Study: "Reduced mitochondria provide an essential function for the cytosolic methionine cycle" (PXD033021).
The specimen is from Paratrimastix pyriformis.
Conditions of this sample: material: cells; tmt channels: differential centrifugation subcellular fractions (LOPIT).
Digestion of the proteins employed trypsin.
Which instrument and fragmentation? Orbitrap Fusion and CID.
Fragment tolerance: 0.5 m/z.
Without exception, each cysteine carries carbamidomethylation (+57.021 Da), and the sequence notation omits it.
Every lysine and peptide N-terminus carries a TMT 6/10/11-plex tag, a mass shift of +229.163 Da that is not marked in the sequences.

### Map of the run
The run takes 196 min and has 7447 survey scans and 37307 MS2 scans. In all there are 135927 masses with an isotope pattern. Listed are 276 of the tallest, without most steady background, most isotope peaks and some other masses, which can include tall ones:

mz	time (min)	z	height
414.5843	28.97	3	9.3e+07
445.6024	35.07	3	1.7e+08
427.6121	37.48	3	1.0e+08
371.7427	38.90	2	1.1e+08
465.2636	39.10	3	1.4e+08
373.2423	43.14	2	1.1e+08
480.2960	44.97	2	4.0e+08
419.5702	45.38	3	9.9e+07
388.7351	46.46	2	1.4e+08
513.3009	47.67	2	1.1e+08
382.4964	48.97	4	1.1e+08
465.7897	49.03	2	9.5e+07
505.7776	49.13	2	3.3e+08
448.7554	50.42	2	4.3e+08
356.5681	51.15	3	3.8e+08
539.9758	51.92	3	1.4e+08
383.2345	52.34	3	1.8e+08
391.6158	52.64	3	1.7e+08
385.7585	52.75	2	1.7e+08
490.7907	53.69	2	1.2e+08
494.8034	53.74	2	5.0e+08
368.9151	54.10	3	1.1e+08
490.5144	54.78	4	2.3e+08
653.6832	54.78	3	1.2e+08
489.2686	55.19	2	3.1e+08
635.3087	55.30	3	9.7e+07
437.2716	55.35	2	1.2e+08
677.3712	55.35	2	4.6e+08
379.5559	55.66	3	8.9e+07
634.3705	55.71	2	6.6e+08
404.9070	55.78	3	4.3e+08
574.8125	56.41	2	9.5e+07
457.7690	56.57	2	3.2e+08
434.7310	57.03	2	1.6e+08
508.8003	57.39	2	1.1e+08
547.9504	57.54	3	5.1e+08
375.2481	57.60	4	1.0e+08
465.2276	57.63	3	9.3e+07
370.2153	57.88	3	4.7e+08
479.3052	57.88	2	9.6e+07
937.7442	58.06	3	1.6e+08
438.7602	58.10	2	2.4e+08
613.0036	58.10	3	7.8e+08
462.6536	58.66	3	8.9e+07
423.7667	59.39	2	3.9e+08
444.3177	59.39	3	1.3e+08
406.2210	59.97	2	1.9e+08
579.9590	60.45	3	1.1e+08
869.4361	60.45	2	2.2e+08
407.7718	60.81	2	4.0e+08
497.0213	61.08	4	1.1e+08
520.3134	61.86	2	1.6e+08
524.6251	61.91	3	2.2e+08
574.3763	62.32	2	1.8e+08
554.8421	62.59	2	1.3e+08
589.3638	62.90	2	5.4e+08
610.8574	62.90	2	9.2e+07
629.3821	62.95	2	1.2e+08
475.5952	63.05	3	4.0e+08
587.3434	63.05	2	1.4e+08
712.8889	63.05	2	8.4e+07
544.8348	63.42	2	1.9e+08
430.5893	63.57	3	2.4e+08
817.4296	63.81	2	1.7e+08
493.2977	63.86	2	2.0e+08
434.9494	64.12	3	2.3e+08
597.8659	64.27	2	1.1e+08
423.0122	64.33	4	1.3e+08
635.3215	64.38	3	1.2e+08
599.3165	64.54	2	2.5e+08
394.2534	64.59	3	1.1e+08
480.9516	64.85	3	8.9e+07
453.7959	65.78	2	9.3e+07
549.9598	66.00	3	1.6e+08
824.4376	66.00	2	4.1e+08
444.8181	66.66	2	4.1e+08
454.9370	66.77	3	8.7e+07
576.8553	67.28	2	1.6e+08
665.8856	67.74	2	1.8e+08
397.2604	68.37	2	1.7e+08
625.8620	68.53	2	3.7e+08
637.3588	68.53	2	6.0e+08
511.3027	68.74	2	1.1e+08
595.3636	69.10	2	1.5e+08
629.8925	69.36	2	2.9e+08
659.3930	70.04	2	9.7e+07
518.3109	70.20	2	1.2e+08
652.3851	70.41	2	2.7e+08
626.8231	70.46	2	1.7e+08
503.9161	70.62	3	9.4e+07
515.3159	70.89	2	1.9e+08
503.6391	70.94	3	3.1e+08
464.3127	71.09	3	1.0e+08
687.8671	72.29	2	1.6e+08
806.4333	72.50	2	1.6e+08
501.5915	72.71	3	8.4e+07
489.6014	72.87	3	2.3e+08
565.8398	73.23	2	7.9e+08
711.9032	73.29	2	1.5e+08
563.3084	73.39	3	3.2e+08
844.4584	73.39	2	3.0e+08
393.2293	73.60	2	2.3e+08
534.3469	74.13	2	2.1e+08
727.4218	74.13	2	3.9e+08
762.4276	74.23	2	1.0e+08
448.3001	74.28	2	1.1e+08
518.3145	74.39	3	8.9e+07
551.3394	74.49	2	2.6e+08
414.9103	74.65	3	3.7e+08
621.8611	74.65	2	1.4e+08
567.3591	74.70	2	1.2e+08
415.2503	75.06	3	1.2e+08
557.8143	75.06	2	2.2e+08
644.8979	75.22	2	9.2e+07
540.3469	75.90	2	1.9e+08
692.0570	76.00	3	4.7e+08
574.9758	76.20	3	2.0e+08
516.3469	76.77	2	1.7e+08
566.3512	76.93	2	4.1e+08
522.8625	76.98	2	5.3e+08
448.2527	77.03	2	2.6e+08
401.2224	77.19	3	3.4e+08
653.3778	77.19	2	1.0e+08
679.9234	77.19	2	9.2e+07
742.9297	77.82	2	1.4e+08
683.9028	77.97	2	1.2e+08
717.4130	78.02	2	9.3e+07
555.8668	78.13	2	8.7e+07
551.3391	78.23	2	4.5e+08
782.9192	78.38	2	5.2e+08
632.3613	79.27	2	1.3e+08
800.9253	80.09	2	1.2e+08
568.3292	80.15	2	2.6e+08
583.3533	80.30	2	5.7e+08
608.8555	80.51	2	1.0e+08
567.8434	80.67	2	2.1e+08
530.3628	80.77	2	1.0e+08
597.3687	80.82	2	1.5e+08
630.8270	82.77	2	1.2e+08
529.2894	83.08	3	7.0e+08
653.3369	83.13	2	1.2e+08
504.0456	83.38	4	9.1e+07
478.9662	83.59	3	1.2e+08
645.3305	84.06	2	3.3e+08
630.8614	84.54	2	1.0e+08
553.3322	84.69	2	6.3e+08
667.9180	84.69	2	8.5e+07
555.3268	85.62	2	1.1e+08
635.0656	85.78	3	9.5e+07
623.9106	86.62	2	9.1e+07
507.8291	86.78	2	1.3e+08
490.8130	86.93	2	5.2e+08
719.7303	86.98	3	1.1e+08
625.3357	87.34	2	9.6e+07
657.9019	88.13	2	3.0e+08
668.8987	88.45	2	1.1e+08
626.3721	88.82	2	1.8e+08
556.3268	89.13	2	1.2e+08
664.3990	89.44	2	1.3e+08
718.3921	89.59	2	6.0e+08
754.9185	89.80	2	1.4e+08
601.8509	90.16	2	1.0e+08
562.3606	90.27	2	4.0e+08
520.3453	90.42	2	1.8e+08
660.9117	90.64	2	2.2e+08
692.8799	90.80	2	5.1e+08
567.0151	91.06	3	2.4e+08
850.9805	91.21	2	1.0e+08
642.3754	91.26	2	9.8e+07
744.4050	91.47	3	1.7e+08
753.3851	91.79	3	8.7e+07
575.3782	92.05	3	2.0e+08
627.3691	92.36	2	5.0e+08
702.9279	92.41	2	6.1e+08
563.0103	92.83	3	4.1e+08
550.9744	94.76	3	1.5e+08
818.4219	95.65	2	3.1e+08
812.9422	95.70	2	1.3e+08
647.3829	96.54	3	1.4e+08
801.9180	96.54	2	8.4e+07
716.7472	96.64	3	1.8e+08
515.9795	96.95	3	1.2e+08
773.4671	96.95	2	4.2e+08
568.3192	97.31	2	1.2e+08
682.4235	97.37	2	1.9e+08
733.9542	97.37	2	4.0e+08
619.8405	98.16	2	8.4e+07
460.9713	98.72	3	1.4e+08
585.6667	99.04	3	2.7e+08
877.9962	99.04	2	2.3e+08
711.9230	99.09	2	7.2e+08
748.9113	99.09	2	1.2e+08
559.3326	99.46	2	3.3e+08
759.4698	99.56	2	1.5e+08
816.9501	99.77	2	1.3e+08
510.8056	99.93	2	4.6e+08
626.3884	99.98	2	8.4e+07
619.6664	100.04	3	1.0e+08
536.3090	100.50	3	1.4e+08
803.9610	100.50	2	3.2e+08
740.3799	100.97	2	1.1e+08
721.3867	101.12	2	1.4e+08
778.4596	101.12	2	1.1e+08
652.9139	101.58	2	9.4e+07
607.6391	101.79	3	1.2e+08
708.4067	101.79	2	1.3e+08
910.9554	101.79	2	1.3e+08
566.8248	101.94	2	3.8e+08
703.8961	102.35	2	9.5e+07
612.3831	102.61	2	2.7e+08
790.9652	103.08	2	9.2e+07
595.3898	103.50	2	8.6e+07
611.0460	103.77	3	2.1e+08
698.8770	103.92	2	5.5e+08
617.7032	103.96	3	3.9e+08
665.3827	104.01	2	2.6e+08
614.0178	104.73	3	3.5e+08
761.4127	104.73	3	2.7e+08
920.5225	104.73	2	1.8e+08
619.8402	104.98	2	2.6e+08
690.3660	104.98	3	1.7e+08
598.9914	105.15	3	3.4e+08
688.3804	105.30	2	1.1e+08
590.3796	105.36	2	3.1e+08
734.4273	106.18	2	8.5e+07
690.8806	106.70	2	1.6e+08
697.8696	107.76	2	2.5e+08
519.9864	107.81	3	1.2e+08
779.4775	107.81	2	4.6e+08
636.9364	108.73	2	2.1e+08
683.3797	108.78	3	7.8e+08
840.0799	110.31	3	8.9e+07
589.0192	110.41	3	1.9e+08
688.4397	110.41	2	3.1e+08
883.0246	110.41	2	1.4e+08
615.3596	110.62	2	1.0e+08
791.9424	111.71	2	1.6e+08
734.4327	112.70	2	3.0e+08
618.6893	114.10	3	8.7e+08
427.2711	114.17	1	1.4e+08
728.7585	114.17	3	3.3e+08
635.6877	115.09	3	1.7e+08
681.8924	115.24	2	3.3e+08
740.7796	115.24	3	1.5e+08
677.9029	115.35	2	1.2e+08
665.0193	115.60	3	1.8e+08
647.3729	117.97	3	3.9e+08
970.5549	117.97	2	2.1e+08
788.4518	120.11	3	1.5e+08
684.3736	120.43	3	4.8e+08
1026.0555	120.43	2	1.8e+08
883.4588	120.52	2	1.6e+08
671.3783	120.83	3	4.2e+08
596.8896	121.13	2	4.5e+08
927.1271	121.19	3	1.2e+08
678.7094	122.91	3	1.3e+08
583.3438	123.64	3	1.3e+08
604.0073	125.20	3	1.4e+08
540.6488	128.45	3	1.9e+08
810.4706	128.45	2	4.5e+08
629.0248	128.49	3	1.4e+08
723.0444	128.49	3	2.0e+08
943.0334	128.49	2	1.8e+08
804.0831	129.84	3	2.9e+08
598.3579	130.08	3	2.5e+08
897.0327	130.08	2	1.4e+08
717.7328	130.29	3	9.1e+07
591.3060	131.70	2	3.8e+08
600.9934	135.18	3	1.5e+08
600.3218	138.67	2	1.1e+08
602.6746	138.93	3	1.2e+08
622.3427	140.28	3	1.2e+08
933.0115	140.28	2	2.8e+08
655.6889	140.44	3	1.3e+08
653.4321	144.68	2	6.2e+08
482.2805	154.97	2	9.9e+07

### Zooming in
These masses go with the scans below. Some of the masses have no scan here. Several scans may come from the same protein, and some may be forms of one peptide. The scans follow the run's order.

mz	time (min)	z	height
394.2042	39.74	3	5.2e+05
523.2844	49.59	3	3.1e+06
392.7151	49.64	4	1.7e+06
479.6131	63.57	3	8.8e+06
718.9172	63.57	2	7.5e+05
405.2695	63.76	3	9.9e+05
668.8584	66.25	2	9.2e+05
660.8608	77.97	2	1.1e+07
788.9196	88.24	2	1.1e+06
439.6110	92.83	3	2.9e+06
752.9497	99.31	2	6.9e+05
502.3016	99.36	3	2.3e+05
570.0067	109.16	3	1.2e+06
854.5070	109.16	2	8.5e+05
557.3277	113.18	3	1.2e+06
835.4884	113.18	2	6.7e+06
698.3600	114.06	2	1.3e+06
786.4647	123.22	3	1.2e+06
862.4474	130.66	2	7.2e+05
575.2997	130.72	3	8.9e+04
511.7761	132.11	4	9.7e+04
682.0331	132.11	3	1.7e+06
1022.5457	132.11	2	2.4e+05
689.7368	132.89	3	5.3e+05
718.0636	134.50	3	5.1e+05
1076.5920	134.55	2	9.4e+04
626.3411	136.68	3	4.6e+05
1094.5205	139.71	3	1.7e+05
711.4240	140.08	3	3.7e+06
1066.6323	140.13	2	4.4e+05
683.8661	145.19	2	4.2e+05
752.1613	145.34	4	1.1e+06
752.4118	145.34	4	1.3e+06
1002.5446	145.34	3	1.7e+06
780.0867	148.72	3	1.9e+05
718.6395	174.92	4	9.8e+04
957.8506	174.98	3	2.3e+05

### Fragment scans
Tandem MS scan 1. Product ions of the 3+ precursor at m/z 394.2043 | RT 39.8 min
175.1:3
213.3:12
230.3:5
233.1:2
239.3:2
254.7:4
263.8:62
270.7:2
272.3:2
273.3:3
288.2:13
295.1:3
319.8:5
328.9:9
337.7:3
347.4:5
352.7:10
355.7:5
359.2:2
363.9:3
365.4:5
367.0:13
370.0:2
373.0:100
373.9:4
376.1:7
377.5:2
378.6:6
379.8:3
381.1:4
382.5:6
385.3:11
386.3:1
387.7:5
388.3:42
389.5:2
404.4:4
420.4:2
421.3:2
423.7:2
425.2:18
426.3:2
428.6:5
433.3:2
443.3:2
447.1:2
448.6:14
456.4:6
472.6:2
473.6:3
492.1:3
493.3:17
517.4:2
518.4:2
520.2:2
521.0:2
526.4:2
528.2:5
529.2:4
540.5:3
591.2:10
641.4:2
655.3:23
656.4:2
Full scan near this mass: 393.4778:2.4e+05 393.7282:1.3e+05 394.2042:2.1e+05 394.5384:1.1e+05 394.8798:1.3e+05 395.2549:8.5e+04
Leading candidate: YM[+15.9949]DTHLR (prob. 0.95)
Peaks accounted for: 175.1 (y_1), 288.2 (y_2), 425.2 (y_3), 213.3 (y_3^2+), 655.3 (b_3), 263.8 (y_4^2+ or y_6^3+), 388.3 (p-18^3+), 426.3 (y_3 13C), 656.4 (b_3 13C)

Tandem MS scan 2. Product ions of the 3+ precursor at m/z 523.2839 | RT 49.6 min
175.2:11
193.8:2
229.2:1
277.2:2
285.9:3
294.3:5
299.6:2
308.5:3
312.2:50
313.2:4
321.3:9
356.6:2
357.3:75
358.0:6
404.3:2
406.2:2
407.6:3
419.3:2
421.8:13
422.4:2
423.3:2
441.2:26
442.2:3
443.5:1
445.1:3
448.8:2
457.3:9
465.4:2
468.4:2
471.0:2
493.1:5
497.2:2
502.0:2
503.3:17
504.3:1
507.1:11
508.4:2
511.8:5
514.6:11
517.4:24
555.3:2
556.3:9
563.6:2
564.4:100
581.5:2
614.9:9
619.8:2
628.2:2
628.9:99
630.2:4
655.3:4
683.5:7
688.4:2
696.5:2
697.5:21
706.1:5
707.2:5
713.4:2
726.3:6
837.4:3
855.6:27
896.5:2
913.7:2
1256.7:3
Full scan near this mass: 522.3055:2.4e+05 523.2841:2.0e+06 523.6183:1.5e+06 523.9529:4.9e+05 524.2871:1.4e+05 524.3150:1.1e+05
Leading candidate: RVIDEAVDEHR (prob. 0.99)
Peaks accounted for: 175.2 (y_1), 312.2 (y_2), 441.2 (y_3), 556.3 (y_4), 655.3 (y_5), 726.3 (y_6), 855.6 (y_7), 285.9 (y_7^3+), 713.4 (b_4), 357.3 (b_4^2+), 421.8 (b_5^2+), 507.1 (b_7^2+), 564.4 (b_8^2+), 1256.7 (b_9), 628.9 (b_9^2+), 697.5 (b_10^2+), 294.3 (y_2-18), 837.4 (y_7-18), 419.3 (y_7-18^2+), 468.4 (b_2-17), 555.3 (b_8-18^2+), 457.3 (a_2 or b_6^2+), 517.4 (p-18^3+), 442.2 (y_3 13C)

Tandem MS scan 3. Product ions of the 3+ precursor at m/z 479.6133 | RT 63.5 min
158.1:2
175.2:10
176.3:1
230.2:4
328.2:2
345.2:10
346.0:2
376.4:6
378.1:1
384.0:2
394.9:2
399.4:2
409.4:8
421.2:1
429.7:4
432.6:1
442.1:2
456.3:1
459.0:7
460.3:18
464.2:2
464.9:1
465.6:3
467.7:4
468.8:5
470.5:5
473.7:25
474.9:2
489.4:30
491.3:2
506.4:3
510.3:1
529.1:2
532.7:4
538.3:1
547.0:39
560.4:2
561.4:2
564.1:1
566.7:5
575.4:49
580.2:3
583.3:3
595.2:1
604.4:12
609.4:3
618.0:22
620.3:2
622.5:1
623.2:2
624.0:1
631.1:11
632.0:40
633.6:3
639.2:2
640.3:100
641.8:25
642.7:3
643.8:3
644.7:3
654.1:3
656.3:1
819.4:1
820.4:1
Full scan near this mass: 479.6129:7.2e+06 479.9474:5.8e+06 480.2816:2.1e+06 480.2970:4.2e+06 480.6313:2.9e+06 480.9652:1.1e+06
Leading candidate: DDKFQGIR (prob. 0.95)
Peaks accounted for: 175.2 (y_1), 620.3 (y_5), 489.4 (y_6^2+), 460.3 (b_2), 409.4 (b_3^2+), 575.4 (b_6^2+), 632.0 (b_7^2+), 328.2 (y_3-17), 345.2 (y_3 or b_1), 547.0 (y_7^2+ or b_5^2+)

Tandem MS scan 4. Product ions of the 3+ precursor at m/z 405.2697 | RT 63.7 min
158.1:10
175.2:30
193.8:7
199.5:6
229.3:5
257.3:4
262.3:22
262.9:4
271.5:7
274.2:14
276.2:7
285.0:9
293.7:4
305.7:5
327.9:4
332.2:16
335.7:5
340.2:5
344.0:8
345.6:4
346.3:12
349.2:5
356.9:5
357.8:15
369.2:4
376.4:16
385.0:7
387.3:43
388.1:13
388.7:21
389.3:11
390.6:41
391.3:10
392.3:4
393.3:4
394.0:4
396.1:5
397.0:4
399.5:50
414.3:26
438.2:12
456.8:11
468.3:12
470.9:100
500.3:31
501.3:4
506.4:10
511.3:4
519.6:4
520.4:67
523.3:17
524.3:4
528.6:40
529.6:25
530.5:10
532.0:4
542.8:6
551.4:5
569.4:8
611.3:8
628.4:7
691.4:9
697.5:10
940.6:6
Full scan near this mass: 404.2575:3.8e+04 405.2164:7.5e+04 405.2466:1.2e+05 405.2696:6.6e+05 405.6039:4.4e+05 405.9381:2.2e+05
Leading candidate: RVTQLLVR (prob. 0.99)
Peaks accounted for: 175.2 (y_1), 274.2 (y_2), 387.3 (y_3), 500.3 (y_4), 628.4 (y_5), 293.7 (b_3^2+), 357.8 (b_4^2+), 414.3 (b_5^2+), 940.6 (b_6), 470.9 (b_6^2+), 520.4 (b_7^2+), 158.1 (y_1-17), 468.3 (b_2-17), 569.4 (b_3-17), 399.5 (p-18^3+), 501.3 (y_4 13C)

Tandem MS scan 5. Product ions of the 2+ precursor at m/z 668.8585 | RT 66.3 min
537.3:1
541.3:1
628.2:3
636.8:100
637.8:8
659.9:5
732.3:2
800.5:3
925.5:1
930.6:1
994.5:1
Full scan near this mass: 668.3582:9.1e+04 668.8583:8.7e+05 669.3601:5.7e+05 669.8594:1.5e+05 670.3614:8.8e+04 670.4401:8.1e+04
Leading candidate: INTIESAGM[+15.9949]R (prob. 0.60)
Peaks accounted for: 800.5 (b_5), 659.9 (p-18^2+)

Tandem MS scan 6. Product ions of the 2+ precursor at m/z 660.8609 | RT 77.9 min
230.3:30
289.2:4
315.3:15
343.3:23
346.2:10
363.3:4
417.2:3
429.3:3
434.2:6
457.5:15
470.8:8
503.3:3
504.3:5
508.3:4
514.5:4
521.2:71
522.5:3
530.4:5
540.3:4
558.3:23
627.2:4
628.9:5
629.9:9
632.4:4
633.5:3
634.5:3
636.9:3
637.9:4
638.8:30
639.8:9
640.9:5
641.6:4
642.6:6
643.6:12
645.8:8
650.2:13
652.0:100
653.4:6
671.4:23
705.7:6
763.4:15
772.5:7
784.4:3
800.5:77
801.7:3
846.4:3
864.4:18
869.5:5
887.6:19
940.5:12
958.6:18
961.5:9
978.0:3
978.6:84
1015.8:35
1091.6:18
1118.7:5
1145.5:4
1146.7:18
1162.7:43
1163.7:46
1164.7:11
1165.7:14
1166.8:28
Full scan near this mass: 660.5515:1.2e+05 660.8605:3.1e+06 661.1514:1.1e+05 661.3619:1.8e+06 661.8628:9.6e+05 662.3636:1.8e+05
Leading candidate: INTIESAGMR (prob. 0.99)
Peaks accounted for: 363.3 (y_3), 434.2 (y_4), 521.2 (y_5), 650.2 (y_6), 763.4 (y_7), 864.4 (y_8), 978.6 (y_9), 343.3 (b_1), 457.5 (b_2), 558.3 (b_3), 671.4 (b_4), 800.5 (b_5), 887.6 (b_6), 958.6 (b_7), 1015.8 (b_8), 1146.7 (b_9), 289.2 (y_2-17), 346.2 (y_3-17), 417.2 (y_4-17), 503.3 (y_5-18), 504.3 (y_5-17), 632.4 (y_6-18), 846.4 (y_8-18), 961.5 (y_9-17), 540.3 (b_3-18), 653.4 (b_4-18), 869.5 (b_6-18), 940.5 (b_7-18), 315.3 (a_1), 429.3 (a_2), 530.4 (a_3), 772.5 (a_5), 1118.7 (a_9), 652.0 (p-18^2+)

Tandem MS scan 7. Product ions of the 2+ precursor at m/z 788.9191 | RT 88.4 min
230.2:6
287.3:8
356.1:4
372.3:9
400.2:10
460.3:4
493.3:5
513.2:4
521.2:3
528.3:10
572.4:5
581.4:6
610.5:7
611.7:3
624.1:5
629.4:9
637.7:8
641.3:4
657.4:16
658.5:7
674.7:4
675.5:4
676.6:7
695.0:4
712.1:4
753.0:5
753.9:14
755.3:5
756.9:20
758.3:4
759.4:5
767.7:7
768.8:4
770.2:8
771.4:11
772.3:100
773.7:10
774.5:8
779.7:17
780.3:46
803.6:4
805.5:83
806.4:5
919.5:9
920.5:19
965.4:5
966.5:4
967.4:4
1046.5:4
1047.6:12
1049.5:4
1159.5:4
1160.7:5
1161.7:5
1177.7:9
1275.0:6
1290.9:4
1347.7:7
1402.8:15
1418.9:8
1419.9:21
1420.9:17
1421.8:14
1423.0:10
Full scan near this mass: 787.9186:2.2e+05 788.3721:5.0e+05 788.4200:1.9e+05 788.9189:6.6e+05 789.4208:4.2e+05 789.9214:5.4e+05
Leading candidate: GLQEDFQNLQR (prob. 0.99)
Peaks accounted for: 805.5 (y_6), 920.5 (y_7), 1049.5 (y_8), 1177.7 (y_9), 1290.9 (y_10), 287.3 (b_1), 400.2 (b_2), 528.3 (b_3), 657.4 (b_4), 772.3 (b_5), 919.5 (b_6), 1047.6 (b_7), 1161.7 (b_8), 1402.8 (b_10), 641.3 (y_5-17), 1159.5 (y_9-18), 755.3 (b_5-17), 372.3 (a_2), 629.4 (a_4), 780.3 (p-18^2+), 806.4 (y_6 13C)

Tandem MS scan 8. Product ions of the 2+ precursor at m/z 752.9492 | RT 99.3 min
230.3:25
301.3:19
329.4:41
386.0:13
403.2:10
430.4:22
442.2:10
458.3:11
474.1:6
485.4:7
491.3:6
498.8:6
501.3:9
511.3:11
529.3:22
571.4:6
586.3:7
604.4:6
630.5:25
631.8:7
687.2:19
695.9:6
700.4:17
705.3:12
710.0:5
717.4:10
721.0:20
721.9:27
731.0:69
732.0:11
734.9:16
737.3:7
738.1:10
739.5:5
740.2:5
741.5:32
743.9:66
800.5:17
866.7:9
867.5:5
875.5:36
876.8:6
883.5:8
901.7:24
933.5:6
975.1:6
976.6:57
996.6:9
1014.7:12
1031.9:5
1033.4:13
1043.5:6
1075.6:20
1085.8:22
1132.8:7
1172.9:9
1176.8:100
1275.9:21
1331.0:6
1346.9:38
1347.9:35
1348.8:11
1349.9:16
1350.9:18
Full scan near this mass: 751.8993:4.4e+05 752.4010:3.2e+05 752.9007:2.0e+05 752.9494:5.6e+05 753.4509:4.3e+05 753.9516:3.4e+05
Leading candidate: VTVTGLTLASGTR (prob. 0.99)
Peaks accounted for: 491.3 (y_5), 604.4 (y_6), 705.3 (y_7), 875.5 (y_9), 976.6 (y_10), 1075.6 (y_11), 1176.8 (y_12), 329.4 (b_1), 430.4 (b_2), 529.3 (b_3), 630.5 (b_4), 800.5 (b_6), 901.7 (b_7), 1014.7 (b_8), 1085.8 (b_9), 1172.9 (b_10), 1331.0 (b_12), 403.2 (y_4-17), 586.3 (y_6-18), 511.3 (b_3-18), 996.6 (b_8-18), 301.3 (a_1), 501.3 (a_3), 743.9 (p-18^2+)

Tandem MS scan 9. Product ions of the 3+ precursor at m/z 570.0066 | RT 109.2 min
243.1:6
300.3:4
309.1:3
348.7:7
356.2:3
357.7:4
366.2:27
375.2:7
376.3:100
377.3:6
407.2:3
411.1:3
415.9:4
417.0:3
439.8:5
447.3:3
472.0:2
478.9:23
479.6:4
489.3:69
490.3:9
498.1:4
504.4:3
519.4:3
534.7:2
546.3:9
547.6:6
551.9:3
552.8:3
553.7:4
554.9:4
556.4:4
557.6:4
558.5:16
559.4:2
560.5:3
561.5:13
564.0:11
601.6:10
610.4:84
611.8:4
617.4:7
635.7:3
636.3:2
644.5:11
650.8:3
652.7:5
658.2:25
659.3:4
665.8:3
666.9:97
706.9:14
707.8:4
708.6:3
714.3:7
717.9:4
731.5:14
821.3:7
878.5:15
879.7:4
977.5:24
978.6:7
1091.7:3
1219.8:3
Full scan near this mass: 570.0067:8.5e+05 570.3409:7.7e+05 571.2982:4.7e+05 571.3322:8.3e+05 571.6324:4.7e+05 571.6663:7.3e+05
Leading candidate: LYSDLGVNQIK (prob. 0.99)
Peaks accounted for: 376.3 (y_1), 489.3 (y_2), 617.4 (y_3), 731.5 (y_4), 366.2 (y_4^2+), 415.9 (y_5^2+), 558.5 (y_8^2+), 878.5 (b_6), 439.8 (b_6^2+), 977.5 (b_7), 1091.7 (b_8), 546.3 (b_8^2+), 1219.8 (b_9), 610.4 (b_9^2+), 666.9 (b_10^2+), 601.6 (y_9^2+ or b_9-18^2+), 564.0 (p-18^3+), 377.3 (y_1 13C), 490.3 (y_2 13C), 879.7 (b_6 13C), 978.6 (b_7 13C)

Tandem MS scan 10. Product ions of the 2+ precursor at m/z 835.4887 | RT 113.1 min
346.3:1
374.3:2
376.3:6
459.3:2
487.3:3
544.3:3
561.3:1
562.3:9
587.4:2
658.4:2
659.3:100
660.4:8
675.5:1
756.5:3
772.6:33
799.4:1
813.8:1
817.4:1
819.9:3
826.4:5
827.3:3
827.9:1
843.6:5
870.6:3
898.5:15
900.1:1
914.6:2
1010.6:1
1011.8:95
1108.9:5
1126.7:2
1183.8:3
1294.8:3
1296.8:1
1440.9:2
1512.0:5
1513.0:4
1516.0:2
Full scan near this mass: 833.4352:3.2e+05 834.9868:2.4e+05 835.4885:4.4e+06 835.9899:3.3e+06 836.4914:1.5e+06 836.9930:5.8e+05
Leading candidate: GSLGDPAAPLWK (prob. 0.99)
Peaks accounted for: 376.3 (y_1), 562.3 (y_2), 675.5 (y_3), 772.6 (y_4), 843.6 (y_5), 1011.8 (y_7), 1183.8 (y_9), 374.3 (b_2), 487.3 (b_3), 659.3 (b_5), 756.5 (b_6), 898.5 (b_8), 1294.8 (b_11), 658.4 (y_3-17), 870.6 (a_8), 660.4 (b_5 13C)

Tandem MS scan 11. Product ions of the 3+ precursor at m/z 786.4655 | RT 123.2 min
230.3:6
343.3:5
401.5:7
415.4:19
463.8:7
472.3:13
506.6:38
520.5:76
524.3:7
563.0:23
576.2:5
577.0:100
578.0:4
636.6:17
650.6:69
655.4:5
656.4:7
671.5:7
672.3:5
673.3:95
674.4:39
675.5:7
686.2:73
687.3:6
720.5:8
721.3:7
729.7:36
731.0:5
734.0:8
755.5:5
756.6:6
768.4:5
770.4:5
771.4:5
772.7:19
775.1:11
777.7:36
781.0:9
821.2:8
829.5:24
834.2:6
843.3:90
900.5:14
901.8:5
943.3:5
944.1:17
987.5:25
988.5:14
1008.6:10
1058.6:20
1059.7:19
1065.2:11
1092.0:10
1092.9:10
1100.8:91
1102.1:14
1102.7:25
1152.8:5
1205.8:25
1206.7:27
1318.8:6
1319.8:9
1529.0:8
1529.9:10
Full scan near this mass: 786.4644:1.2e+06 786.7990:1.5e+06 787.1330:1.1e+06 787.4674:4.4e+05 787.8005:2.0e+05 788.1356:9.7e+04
Leading candidate: LEKPIIFASNIPQCLR (prob. 0.99)
Peaks accounted for: 576.2 (y_4), 673.3 (y_5), 900.5 (y_7), 987.5 (y_8), 1058.6 (y_9), 1205.8 (y_10), 1318.8 (y_11), 1529.0 (y_13), 1008.6 (y_15^2+), 343.3 (b_1), 472.3 (b_2), 829.5 (b_3), 415.4 (b_3^2+), 463.8 (b_4^2+), 520.5 (b_5^2+), 1152.8 (b_6), 577.0 (b_6^2+), 650.6 (b_7^2+), 686.2 (b_8^2+), 729.7 (b_9^2+), 843.3 (b_11^2+), 1092.0 (b_15^2+), 655.4 (y_5-18), 656.4 (y_5-17), 768.4 (y_6-18), 720.5 (b_9-18^2+), 777.7 (b_10-18^2+), 834.2 (b_11-18^2+), 674.4 (y_5 13C), 988.5 (y_8 13C), 1529.9 (y_13 13C)

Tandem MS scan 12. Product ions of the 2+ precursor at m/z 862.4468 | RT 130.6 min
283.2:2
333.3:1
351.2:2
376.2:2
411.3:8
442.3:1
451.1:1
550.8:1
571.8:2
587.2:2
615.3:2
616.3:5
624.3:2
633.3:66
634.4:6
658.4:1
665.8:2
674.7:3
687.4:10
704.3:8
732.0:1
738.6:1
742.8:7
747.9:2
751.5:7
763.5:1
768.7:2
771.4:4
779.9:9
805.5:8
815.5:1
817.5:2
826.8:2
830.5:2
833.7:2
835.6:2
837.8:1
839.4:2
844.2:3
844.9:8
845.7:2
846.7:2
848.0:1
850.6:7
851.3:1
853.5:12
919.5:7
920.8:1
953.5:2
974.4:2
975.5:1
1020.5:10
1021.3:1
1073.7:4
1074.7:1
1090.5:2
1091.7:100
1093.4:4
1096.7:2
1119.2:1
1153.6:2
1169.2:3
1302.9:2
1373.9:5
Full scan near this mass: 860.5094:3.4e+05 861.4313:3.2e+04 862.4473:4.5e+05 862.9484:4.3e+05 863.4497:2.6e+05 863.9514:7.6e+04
Leading candidate: VIESFNTAPNAQGF (prob. 0.99)
Peaks accounted for: 633.3 (y_6), 704.3 (y_7), 1153.6 (y_11), 1020.5 (b_7), 1091.7 (b_8), 1373.9 (b_11), 616.3 (y_6-17), 687.4 (y_7-17), 1073.7 (b_8-18), 805.5 (b_5 or y_8), 853.5 (p-18^2+), 634.4 (y_6 13C)

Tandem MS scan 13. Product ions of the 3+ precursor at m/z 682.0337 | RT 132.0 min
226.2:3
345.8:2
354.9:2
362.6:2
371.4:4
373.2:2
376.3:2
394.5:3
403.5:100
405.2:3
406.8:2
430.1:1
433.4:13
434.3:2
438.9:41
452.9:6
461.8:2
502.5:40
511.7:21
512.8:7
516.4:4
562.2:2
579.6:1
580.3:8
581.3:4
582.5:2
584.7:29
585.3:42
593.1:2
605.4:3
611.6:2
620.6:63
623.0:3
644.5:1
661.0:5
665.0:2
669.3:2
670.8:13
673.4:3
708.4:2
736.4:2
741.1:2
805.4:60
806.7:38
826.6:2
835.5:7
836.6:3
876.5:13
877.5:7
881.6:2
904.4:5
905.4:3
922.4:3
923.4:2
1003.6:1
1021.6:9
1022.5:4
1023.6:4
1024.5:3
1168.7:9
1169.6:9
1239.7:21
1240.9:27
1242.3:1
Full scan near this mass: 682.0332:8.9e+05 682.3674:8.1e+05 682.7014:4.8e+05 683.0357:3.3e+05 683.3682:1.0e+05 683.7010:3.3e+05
Leading candidate: YDDLVSVFAPQM[+15.9949]GK (prob. 0.99)
Peaks accounted for: 376.3 (y_1), 433.4 (y_2), 580.3 (y_3), 708.4 (y_4), 354.9 (y_4^2+), 805.4 (y_5), 403.5 (y_5^2+), 876.5 (y_6), 438.9 (y_6^2+), 1023.6 (y_7), 736.4 (b_4), 835.5 (b_5), 922.4 (b_6), 1021.6 (b_7), 511.7 (b_7^2+), 1168.7 (b_8), 585.3 (b_8^2+), 1239.7 (b_9), 620.6 (b_9^2+), 904.4 (b_6-18), 502.5 (b_7-18^2+), 434.3 (y_2 13C), 581.3 (y_3 13C), 836.6 (b_5 13C), 877.5 (y_6 13C), 905.4 (b_6-18 13C), 923.4 (b_6 13C), 1022.5 (b_7 13C), 1024.5 (y_7 13C)

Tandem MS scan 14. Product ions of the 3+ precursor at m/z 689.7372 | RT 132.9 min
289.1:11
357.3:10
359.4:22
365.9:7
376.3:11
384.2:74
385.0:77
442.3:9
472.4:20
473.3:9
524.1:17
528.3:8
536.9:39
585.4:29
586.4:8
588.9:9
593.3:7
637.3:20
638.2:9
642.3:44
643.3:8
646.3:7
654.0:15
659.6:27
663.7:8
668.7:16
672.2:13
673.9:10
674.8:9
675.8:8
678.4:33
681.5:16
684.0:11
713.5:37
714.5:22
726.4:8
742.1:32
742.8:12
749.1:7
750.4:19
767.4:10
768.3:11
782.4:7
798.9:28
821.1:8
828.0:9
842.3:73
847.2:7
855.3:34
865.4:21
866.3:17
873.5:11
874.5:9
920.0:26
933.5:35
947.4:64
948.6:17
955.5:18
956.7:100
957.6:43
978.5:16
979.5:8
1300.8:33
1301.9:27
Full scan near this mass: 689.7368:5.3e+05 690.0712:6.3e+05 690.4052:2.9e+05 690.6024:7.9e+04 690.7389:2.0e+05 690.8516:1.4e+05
Leading candidate: ELLGACQALDILRPLR (prob. 0.99)
Peaks accounted for: 767.4 (y_6), 384.2 (y_6^2+), 742.1 (y_13^2+), 798.9 (y_14^2+), 855.3 (y_15^2+), 359.4 (b_1), 472.4 (b_2), 585.4 (b_3), 642.3 (b_4), 873.5 (b_6), 536.9 (b_8^2+), 593.3 (b_9^2+), 1300.8 (b_10), 842.3 (b_13^2+), 947.4 (b_15^2+), 588.9 (y_10-18^2+), 713.5 (b_5 or y_12^2+), 684.0 (p-18^3+), 586.4 (b_3 13C), 643.3 (b_4 13C), 1301.9 (b_10 13C)

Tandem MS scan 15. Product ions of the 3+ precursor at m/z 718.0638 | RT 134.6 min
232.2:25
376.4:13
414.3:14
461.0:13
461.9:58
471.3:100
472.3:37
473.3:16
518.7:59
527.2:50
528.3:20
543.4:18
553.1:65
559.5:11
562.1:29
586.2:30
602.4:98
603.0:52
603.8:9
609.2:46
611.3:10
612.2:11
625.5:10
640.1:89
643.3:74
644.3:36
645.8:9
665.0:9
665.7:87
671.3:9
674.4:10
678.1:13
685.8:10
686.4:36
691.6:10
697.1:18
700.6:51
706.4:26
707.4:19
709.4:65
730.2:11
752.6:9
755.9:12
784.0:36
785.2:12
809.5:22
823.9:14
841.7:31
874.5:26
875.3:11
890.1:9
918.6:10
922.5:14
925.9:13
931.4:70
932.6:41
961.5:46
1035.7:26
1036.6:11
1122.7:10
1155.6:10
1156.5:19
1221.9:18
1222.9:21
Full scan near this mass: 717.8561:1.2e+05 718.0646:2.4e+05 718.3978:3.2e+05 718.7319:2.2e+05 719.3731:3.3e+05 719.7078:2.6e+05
Leading candidate: ALLPGAGLLSVGCAGDPAAGR (prob. 0.99)
Peaks accounted for: 232.2 (y_2), 471.3 (y_5), 586.2 (y_6), 643.3 (y_7), 874.5 (y_9), 931.4 (y_10), 559.5 (y_12^2+), 414.3 (b_2), 527.2 (b_3), 752.6 (b_6), 809.5 (b_7), 922.5 (b_8), 1035.7 (b_9), 1122.7 (b_10), 562.1 (b_10^2+), 1221.9 (b_11), 611.3 (b_11^2+), 640.1 (b_12^2+), 784.0 (b_15^2+), 841.7 (b_16^2+), 890.1 (b_17^2+), 961.5 (b_19^2+), 553.1 (b_10-18^2+), 602.4 (b_11-18^2+), 755.9 (b_14^2+ or y_17-18^2+), 472.3 (y_5 13C), 528.3 (b_3 13C), 644.3 (y_7 13C), 875.3 (y_9 13C), 1036.6 (b_9 13C)

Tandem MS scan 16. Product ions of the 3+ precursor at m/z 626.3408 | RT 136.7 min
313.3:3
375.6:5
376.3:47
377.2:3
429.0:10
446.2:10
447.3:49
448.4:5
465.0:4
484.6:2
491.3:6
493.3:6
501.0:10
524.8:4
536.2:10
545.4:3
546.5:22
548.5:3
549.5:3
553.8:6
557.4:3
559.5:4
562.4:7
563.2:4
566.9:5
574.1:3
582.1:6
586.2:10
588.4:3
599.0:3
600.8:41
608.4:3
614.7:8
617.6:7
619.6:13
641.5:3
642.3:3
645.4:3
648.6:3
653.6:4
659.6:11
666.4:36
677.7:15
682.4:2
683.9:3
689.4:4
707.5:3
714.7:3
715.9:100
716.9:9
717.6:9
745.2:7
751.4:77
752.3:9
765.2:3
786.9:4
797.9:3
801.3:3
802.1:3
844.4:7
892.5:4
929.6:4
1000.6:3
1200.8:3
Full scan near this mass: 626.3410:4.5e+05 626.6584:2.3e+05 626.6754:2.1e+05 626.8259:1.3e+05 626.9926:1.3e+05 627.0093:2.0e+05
Leading candidate: MPWEGVAAEMVAK (prob. 0.99)
Peaks accounted for: 376.3 (y_1), 447.3 (y_2), 546.5 (y_3), 677.7 (y_4), 617.6 (y_10^2+), 929.6 (b_6), 1000.6 (b_7), 501.0 (b_7^2+), 536.2 (b_8^2+), 1200.8 (b_9), 600.8 (b_9^2+), 666.4 (b_10^2+), 715.9 (b_11^2+), 751.4 (b_12^2+), 659.6 (y_4-18), 377.2 (y_1 13C), 448.4 (y_2 13C)

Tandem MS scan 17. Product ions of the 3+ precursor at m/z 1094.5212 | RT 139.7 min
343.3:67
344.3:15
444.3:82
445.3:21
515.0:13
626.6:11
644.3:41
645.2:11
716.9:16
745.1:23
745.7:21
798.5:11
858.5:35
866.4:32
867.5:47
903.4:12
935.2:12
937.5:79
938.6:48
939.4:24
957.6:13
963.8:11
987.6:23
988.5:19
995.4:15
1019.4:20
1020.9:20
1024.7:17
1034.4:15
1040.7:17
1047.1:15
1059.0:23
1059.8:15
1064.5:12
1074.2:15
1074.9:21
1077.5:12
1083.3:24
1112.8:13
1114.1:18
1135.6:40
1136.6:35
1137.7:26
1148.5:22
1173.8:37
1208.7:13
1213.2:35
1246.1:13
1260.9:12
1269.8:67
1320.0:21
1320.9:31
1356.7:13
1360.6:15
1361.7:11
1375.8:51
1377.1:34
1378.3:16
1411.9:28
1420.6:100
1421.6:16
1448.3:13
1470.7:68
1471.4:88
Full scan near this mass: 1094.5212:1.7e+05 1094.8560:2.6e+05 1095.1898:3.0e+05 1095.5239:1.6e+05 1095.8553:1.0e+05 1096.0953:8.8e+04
Leading candidate: WDSTFAPTPQFAADGSEDAAELTEATPAR (prob. 0.99)
Peaks accounted for: 343.3 (y_3), 444.3 (y_4), 644.3 (y_6), 858.5 (y_8), 987.6 (y_9), 1074.2 (y_21^2+), 1208.7 (y_24^2+), 866.4 (b_5), 937.5 (b_6), 1034.4 (b_7), 1135.6 (b_8), 1360.6 (b_10), 1019.4 (b_17^2+), 1112.8 (b_19^2+), 1356.7 (y_13-17), 445.3 (y_4 13C), 645.2 (y_6 13C), 938.6 (b_6 13C), 1136.6 (b_8 13C), 1361.7 (b_10 13C)

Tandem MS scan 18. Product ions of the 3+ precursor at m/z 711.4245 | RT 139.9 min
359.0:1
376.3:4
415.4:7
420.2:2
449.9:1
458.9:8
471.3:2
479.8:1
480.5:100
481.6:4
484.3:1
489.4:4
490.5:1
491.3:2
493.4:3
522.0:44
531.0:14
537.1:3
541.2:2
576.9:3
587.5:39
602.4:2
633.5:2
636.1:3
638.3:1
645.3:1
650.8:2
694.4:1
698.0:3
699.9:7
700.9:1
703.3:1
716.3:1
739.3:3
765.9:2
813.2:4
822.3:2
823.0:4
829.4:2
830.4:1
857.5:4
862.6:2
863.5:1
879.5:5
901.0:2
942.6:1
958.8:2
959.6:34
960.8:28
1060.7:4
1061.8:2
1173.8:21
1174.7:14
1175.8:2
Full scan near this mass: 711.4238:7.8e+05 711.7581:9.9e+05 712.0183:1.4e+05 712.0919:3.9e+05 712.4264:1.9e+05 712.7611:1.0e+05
Leading candidate: MVNAALSSGLPPYLIK (prob. 0.99)
Peaks accounted for: 376.3 (y_1), 489.4 (y_2), 959.6 (y_6), 480.5 (y_6^2+), 537.1 (y_7^2+), 458.9 (b_7^2+), 1060.7 (b_9), 531.0 (b_9^2+), 1173.8 (b_10), 587.5 (b_10^2+), 636.1 (b_11^2+), 699.9 (y_11-18^2+), 493.4 (b_8-18^2+), 522.0 (b_9-18^2+), 490.5 (y_2 13C), 1061.8 (b_9 13C), 1174.7 (b_10 13C)

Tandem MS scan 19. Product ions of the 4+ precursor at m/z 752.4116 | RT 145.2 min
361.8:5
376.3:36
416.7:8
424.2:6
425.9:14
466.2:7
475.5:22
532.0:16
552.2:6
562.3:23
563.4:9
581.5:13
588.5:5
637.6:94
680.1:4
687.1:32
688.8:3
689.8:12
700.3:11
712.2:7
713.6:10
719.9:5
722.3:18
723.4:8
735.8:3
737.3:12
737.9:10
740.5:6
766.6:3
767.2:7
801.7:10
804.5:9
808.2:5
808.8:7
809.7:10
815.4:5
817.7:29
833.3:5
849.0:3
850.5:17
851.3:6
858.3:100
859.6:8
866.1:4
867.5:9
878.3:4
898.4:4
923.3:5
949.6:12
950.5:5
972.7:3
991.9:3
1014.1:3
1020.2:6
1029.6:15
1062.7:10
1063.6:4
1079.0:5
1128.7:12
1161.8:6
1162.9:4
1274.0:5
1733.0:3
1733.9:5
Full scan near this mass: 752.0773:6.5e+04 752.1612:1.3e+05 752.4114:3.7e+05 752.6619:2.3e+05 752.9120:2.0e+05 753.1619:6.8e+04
Leading candidate: LAGYDTVIVDQQTVPGGLVQCWK via the M+1 peak (prob. 0.90); alternatively LAGYDTVIVDQQTVPGGLVQ[+0.9840]CWK (prob. 0.05)
Peaks accounted for under the best match: 376.3 (y_1), 562.3 (y_2), 722.3 (y_3), 361.8 (y_3^2+), 637.6 (y_9^2+), 687.1 (y_10^2+), 737.3 (y_11^2+), 801.7 (y_12^2+), 923.3 (y_14^2+), 1161.8 (b_9), 581.5 (b_9^2+), 767.2 (b_12^2+), 817.7 (b_13^2+), 1733.0 (b_14), 867.5 (b_14^2+), 858.3 (b_14-18^2+), 425.9 (y_4^2+ or b_6^2+), 475.5 (y_5^2+ or b_7^2+), 532.0 (y_6^2+ or b_8^2+), 850.5 (y_4 or b_6), 949.6 (y_5 or b_7), 1062.7 (y_6 or b_8), 563.4 (y_2 13C), 723.4 (y_3 13C), 1162.9 (b_9 13C)

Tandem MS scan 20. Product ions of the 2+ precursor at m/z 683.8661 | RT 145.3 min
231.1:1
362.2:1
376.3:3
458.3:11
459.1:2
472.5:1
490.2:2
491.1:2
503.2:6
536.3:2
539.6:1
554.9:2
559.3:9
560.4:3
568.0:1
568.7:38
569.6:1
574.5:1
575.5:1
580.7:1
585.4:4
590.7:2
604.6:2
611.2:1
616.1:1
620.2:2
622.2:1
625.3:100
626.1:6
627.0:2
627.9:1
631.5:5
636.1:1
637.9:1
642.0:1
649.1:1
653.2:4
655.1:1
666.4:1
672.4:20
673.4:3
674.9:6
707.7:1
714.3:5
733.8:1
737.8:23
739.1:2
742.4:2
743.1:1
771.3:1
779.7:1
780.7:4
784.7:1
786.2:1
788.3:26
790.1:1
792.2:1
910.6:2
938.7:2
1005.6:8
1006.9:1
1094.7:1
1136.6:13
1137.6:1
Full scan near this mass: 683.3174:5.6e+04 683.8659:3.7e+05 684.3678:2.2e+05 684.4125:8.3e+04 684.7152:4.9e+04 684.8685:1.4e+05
Leading candidate: NAGLESGFMIV (prob. 0.80)
Peaks accounted for: 585.4 (b_4), 714.3 (b_5), 1005.6 (b_8), 1136.6 (b_9), 674.9 (p-18^2+), 1137.6 (b_9 13C)

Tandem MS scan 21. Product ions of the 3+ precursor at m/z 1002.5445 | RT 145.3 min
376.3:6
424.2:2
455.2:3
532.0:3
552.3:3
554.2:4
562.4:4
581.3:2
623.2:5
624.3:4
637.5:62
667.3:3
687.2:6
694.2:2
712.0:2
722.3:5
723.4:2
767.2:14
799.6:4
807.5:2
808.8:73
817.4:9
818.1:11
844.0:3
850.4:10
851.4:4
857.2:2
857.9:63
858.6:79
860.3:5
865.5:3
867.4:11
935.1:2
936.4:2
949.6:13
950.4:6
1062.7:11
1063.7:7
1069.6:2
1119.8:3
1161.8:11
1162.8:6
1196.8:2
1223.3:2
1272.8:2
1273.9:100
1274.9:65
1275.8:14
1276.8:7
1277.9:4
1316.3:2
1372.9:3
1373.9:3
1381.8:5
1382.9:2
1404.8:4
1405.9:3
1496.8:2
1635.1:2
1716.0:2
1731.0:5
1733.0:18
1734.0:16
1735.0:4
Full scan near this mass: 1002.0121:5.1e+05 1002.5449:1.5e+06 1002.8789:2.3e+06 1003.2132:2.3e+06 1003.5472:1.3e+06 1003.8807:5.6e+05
Leading candidate: LAGYDTVIVDQQTVPGGLVQCWK (prob. 0.99)
Peaks accounted for: 376.3 (y_1), 562.4 (y_2), 722.3 (y_3), 1119.8 (y_7), 1273.9 (y_9), 637.5 (y_9^2+), 1372.9 (y_10), 687.2 (y_10^2+), 865.5 (y_13^2+), 1161.8 (b_9), 1404.8 (b_11), 767.2 (b_12^2+), 817.4 (b_13^2+), 1733.0 (b_14), 867.4 (b_14^2+), 808.8 (b_13-18^2+), 857.9 (b_14-18^2+), 935.1 (b_16-18^2+), 850.4 (y_4 or b_6), 949.6 (y_5 or b_7), 1062.7 (y_6 or b_8), 723.4 (y_3 13C), 1162.8 (b_9 13C), 1274.9 (y_9 13C), 1405.9 (b_11 13C), 1734.0 (b_14 13C)

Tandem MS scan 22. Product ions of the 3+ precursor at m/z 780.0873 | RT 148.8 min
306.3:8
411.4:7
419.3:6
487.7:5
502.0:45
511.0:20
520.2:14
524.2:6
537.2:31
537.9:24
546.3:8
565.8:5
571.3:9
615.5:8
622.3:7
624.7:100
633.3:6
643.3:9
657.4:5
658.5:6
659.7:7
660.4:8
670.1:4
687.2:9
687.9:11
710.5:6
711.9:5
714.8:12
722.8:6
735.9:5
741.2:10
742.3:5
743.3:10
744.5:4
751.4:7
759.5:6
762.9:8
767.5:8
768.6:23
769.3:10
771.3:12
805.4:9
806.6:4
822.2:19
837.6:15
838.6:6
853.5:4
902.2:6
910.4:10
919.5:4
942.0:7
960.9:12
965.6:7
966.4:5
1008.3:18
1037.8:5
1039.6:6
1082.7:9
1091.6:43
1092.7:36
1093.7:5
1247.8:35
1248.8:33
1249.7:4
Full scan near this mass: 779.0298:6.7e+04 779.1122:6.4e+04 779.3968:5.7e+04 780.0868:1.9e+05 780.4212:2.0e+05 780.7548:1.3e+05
Leading candidate: VIESFNTAPNAQGFLTLMR (prob. 0.99)
Peaks accounted for: 306.3 (y_2), 419.3 (y_3), 520.2 (y_4), 633.3 (y_5), 837.6 (y_7), 965.6 (y_8), 1247.8 (y_11), 624.7 (y_11^2+), 710.5 (y_13^2+), 767.5 (y_14^2+), 571.3 (b_3), 658.5 (b_4), 805.4 (b_5), 919.5 (b_6), 1091.6 (b_8), 546.3 (b_8^2+), 751.4 (b_12^2+), 853.5 (b_14^2+), 910.4 (b_15^2+), 960.9 (b_16^2+), 1082.7 (b_18^2+), 1008.3 (b_17-18^2+), 806.6 (b_5 13C), 838.6 (y_7 13C), 966.4 (y_8 13C), 1092.7 (b_8 13C), 1248.8 (y_11 13C)

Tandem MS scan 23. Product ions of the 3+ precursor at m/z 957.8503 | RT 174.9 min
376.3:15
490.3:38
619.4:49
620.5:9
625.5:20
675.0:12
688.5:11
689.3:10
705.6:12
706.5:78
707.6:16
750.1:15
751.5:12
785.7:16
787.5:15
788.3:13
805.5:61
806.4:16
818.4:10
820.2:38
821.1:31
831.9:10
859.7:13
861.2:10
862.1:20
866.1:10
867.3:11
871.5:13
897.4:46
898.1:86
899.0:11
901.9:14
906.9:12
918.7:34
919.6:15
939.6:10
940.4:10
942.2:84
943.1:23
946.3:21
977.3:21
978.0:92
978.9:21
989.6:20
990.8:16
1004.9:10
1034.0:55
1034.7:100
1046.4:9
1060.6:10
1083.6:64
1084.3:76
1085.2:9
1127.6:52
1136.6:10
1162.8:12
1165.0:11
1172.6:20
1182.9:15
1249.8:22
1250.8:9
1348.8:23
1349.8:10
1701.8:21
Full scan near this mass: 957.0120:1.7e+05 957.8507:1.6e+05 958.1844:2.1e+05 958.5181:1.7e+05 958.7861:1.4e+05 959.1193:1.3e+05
Leading candidate: NAGLESGFMIVQYTAAAIVSENK (prob. 0.99)
Peaks accounted for: 376.3 (y_1), 490.3 (y_2), 619.4 (y_3), 706.5 (y_4), 805.5 (y_5), 918.7 (y_6), 989.6 (y_7), 1060.6 (y_8), 1136.6 (b_9), 1249.8 (b_10), 625.5 (b_10^2+), 1348.8 (b_11), 675.0 (b_11^2+), 820.2 (b_13^2+), 906.9 (b_15^2+), 942.2 (b_16^2+), 978.0 (b_17^2+), 1034.0 (b_18^2+), 1083.6 (b_19^2+), 1127.6 (b_20^2+), 688.5 (y_4-18), 787.5 (y_5-18), 859.7 (y_14-18^2+), 862.1 (b_14-18^2+), 1182.9 (b_21-18^2+), 620.5 (y_3 13C), 707.6 (y_4 13C), 806.4 (y_5 13C), 919.6 (y_6 13C), 990.8 (y_7 13C), 1250.8 (b_10 13C), 1349.8 (b_11 13C)

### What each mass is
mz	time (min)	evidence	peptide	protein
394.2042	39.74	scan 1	YM[+15.9949]DTHLR	Phytoene dehydrogenase (A0ABQ8UIA1)
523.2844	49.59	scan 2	RVIDEAVDEHR	Histidine ammonia-lyase (A0ABQ8UWS1)
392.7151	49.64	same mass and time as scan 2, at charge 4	RVIDEAVDEHR	Histidine ammonia-lyase (A0ABQ8UWS1)
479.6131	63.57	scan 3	DDKFQGIR	Phytoene dehydrogenase (A0ABQ8UIA1)
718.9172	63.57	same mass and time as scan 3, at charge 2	DDKFQGIR	Phytoene dehydrogenase (A0ABQ8UIA1)
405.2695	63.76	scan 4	RVTQLLVR	Phytoene dehydrogenase (A0ABQ8UIA1)
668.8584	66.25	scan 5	INTIESAGM[+15.9949]R (uncertain)	Phytoene dehydrogenase (A0ABQ8UIA1), if the peptide is right
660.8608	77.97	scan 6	INTIESAGMR	Phytoene dehydrogenase (A0ABQ8UIA1)
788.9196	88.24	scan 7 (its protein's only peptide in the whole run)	GLQEDFQNLQR	Uncharacterized protein (A0ABQ8U6A4) (rests on one peptide)
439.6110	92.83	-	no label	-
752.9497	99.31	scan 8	VTVTGLTLASGTR	Versican core protein (A0ABQ8UJ07)
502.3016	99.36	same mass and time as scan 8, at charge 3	VTVTGLTLASGTR	Versican core protein (A0ABQ8UJ07)
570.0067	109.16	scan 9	LYSDLGVNQIK	Phytoene dehydrogenase (A0ABQ8UIA1)
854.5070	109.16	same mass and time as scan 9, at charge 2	LYSDLGVNQIK	Phytoene dehydrogenase (A0ABQ8UIA1)
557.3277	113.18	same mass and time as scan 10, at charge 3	GSLGDPAAPLWK	Phytoene dehydrogenase (A0ABQ8UIA1)
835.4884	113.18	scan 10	GSLGDPAAPLWK	Phytoene dehydrogenase (A0ABQ8UIA1)
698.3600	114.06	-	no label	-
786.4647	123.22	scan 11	LEKPIIFASNIPQCLR	Phytoene dehydrogenase (A0ABQ8UIA1)
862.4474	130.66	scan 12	VIESFNTAPNAQGF	Histidine ammonia-lyase (A0ABQ8UWS1)
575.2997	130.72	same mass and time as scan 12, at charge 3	VIESFNTAPNAQGF	Histidine ammonia-lyase (A0ABQ8UWS1)
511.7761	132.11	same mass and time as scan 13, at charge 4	YDDLVSVFAPQM[+15.9949]GK	Histidine ammonia-lyase (A0ABQ8UWS1)
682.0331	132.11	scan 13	YDDLVSVFAPQM[+15.9949]GK	Histidine ammonia-lyase (A0ABQ8UWS1)
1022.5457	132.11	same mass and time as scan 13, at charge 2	YDDLVSVFAPQM[+15.9949]GK	Histidine ammonia-lyase (A0ABQ8UWS1)
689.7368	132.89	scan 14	ELLGACQALDILRPLR	Histidine ammonia-lyase (A0ABQ8UWS1)
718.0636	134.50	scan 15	ALLPGAGLLSVGCAGDPAAGR	Versican core protein (A0ABQ8UJ07)
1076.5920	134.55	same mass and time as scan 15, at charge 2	ALLPGAGLLSVGCAGDPAAGR	Versican core protein (A0ABQ8UJ07)
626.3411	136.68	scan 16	MPWEGVAAEMVAK	Histidine ammonia-lyase (A0ABQ8UWS1)
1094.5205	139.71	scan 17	WDSTFAPTPQFAADGSEDAAELTEATPAR	Versican core protein (A0ABQ8UJ07)
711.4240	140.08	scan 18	MVNAALSSGLPPYLIK	Histidine ammonia-lyase (A0ABQ8UWS1)
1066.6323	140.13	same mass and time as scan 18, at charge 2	MVNAALSSGLPPYLIK	Histidine ammonia-lyase (A0ABQ8UWS1)
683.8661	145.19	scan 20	NAGLESGFMIV (uncertain)	Histidine ammonia-lyase (A0ABQ8UWS1), if the peptide is right
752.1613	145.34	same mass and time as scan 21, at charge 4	LAGYDTVIVDQQTVPGGLVQCWK	Phytoene dehydrogenase (A0ABQ8UIA1)
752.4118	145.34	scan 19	LAGYDTVIVDQQTVPGGLVQCWK via the M+1 peak	Phytoene dehydrogenase (A0ABQ8UIA1)
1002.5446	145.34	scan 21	LAGYDTVIVDQQTVPGGLVQCWK	Phytoene dehydrogenase (A0ABQ8UIA1)
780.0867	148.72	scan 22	VIESFNTAPNAQGFLTLMR	Histidine ammonia-lyase (A0ABQ8UWS1)
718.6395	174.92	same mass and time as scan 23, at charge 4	NAGLESGFMIVQYTAAAIVSENK	Histidine ammonia-lyase (A0ABQ8UWS1)
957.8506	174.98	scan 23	NAGLESGFMIVQYTAAAIVSENK	Histidine ammonia-lyase (A0ABQ8UWS1)

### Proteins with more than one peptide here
- Scans 1, 3, 4, 6, 9, 10, 11, 19 and 21: 8 peptides of Phytoene dehydrogenase (PAPYR_5236, A0ABQ8UIA1). These scans cover residues 23-45, 71-81, 109-124, 162-173, 299-314, 344-350 and 374-383 of its 662 residues. Scan 5 may belong here too.
- Scans 2, 12, 13, 14, 16, 18, 22 and 23: 8 peptides of Histidine ammonia-lyase (PAPYR_117, A0ABQ8UWS1). These scans cover residues 47-57, 356-371, 374-396, 441-456, 779-791, 803-821 and 895-908 of its 1063 residues. Scan 20 may belong here too.
- Scans 8, 15 and 17: 3 peptides of Versican core protein (PAPYR_7344, A0ABQ8UJ07). These scans cover residues 1171-1183, 2098-2118 and 2138-2166 of its 2744 residues.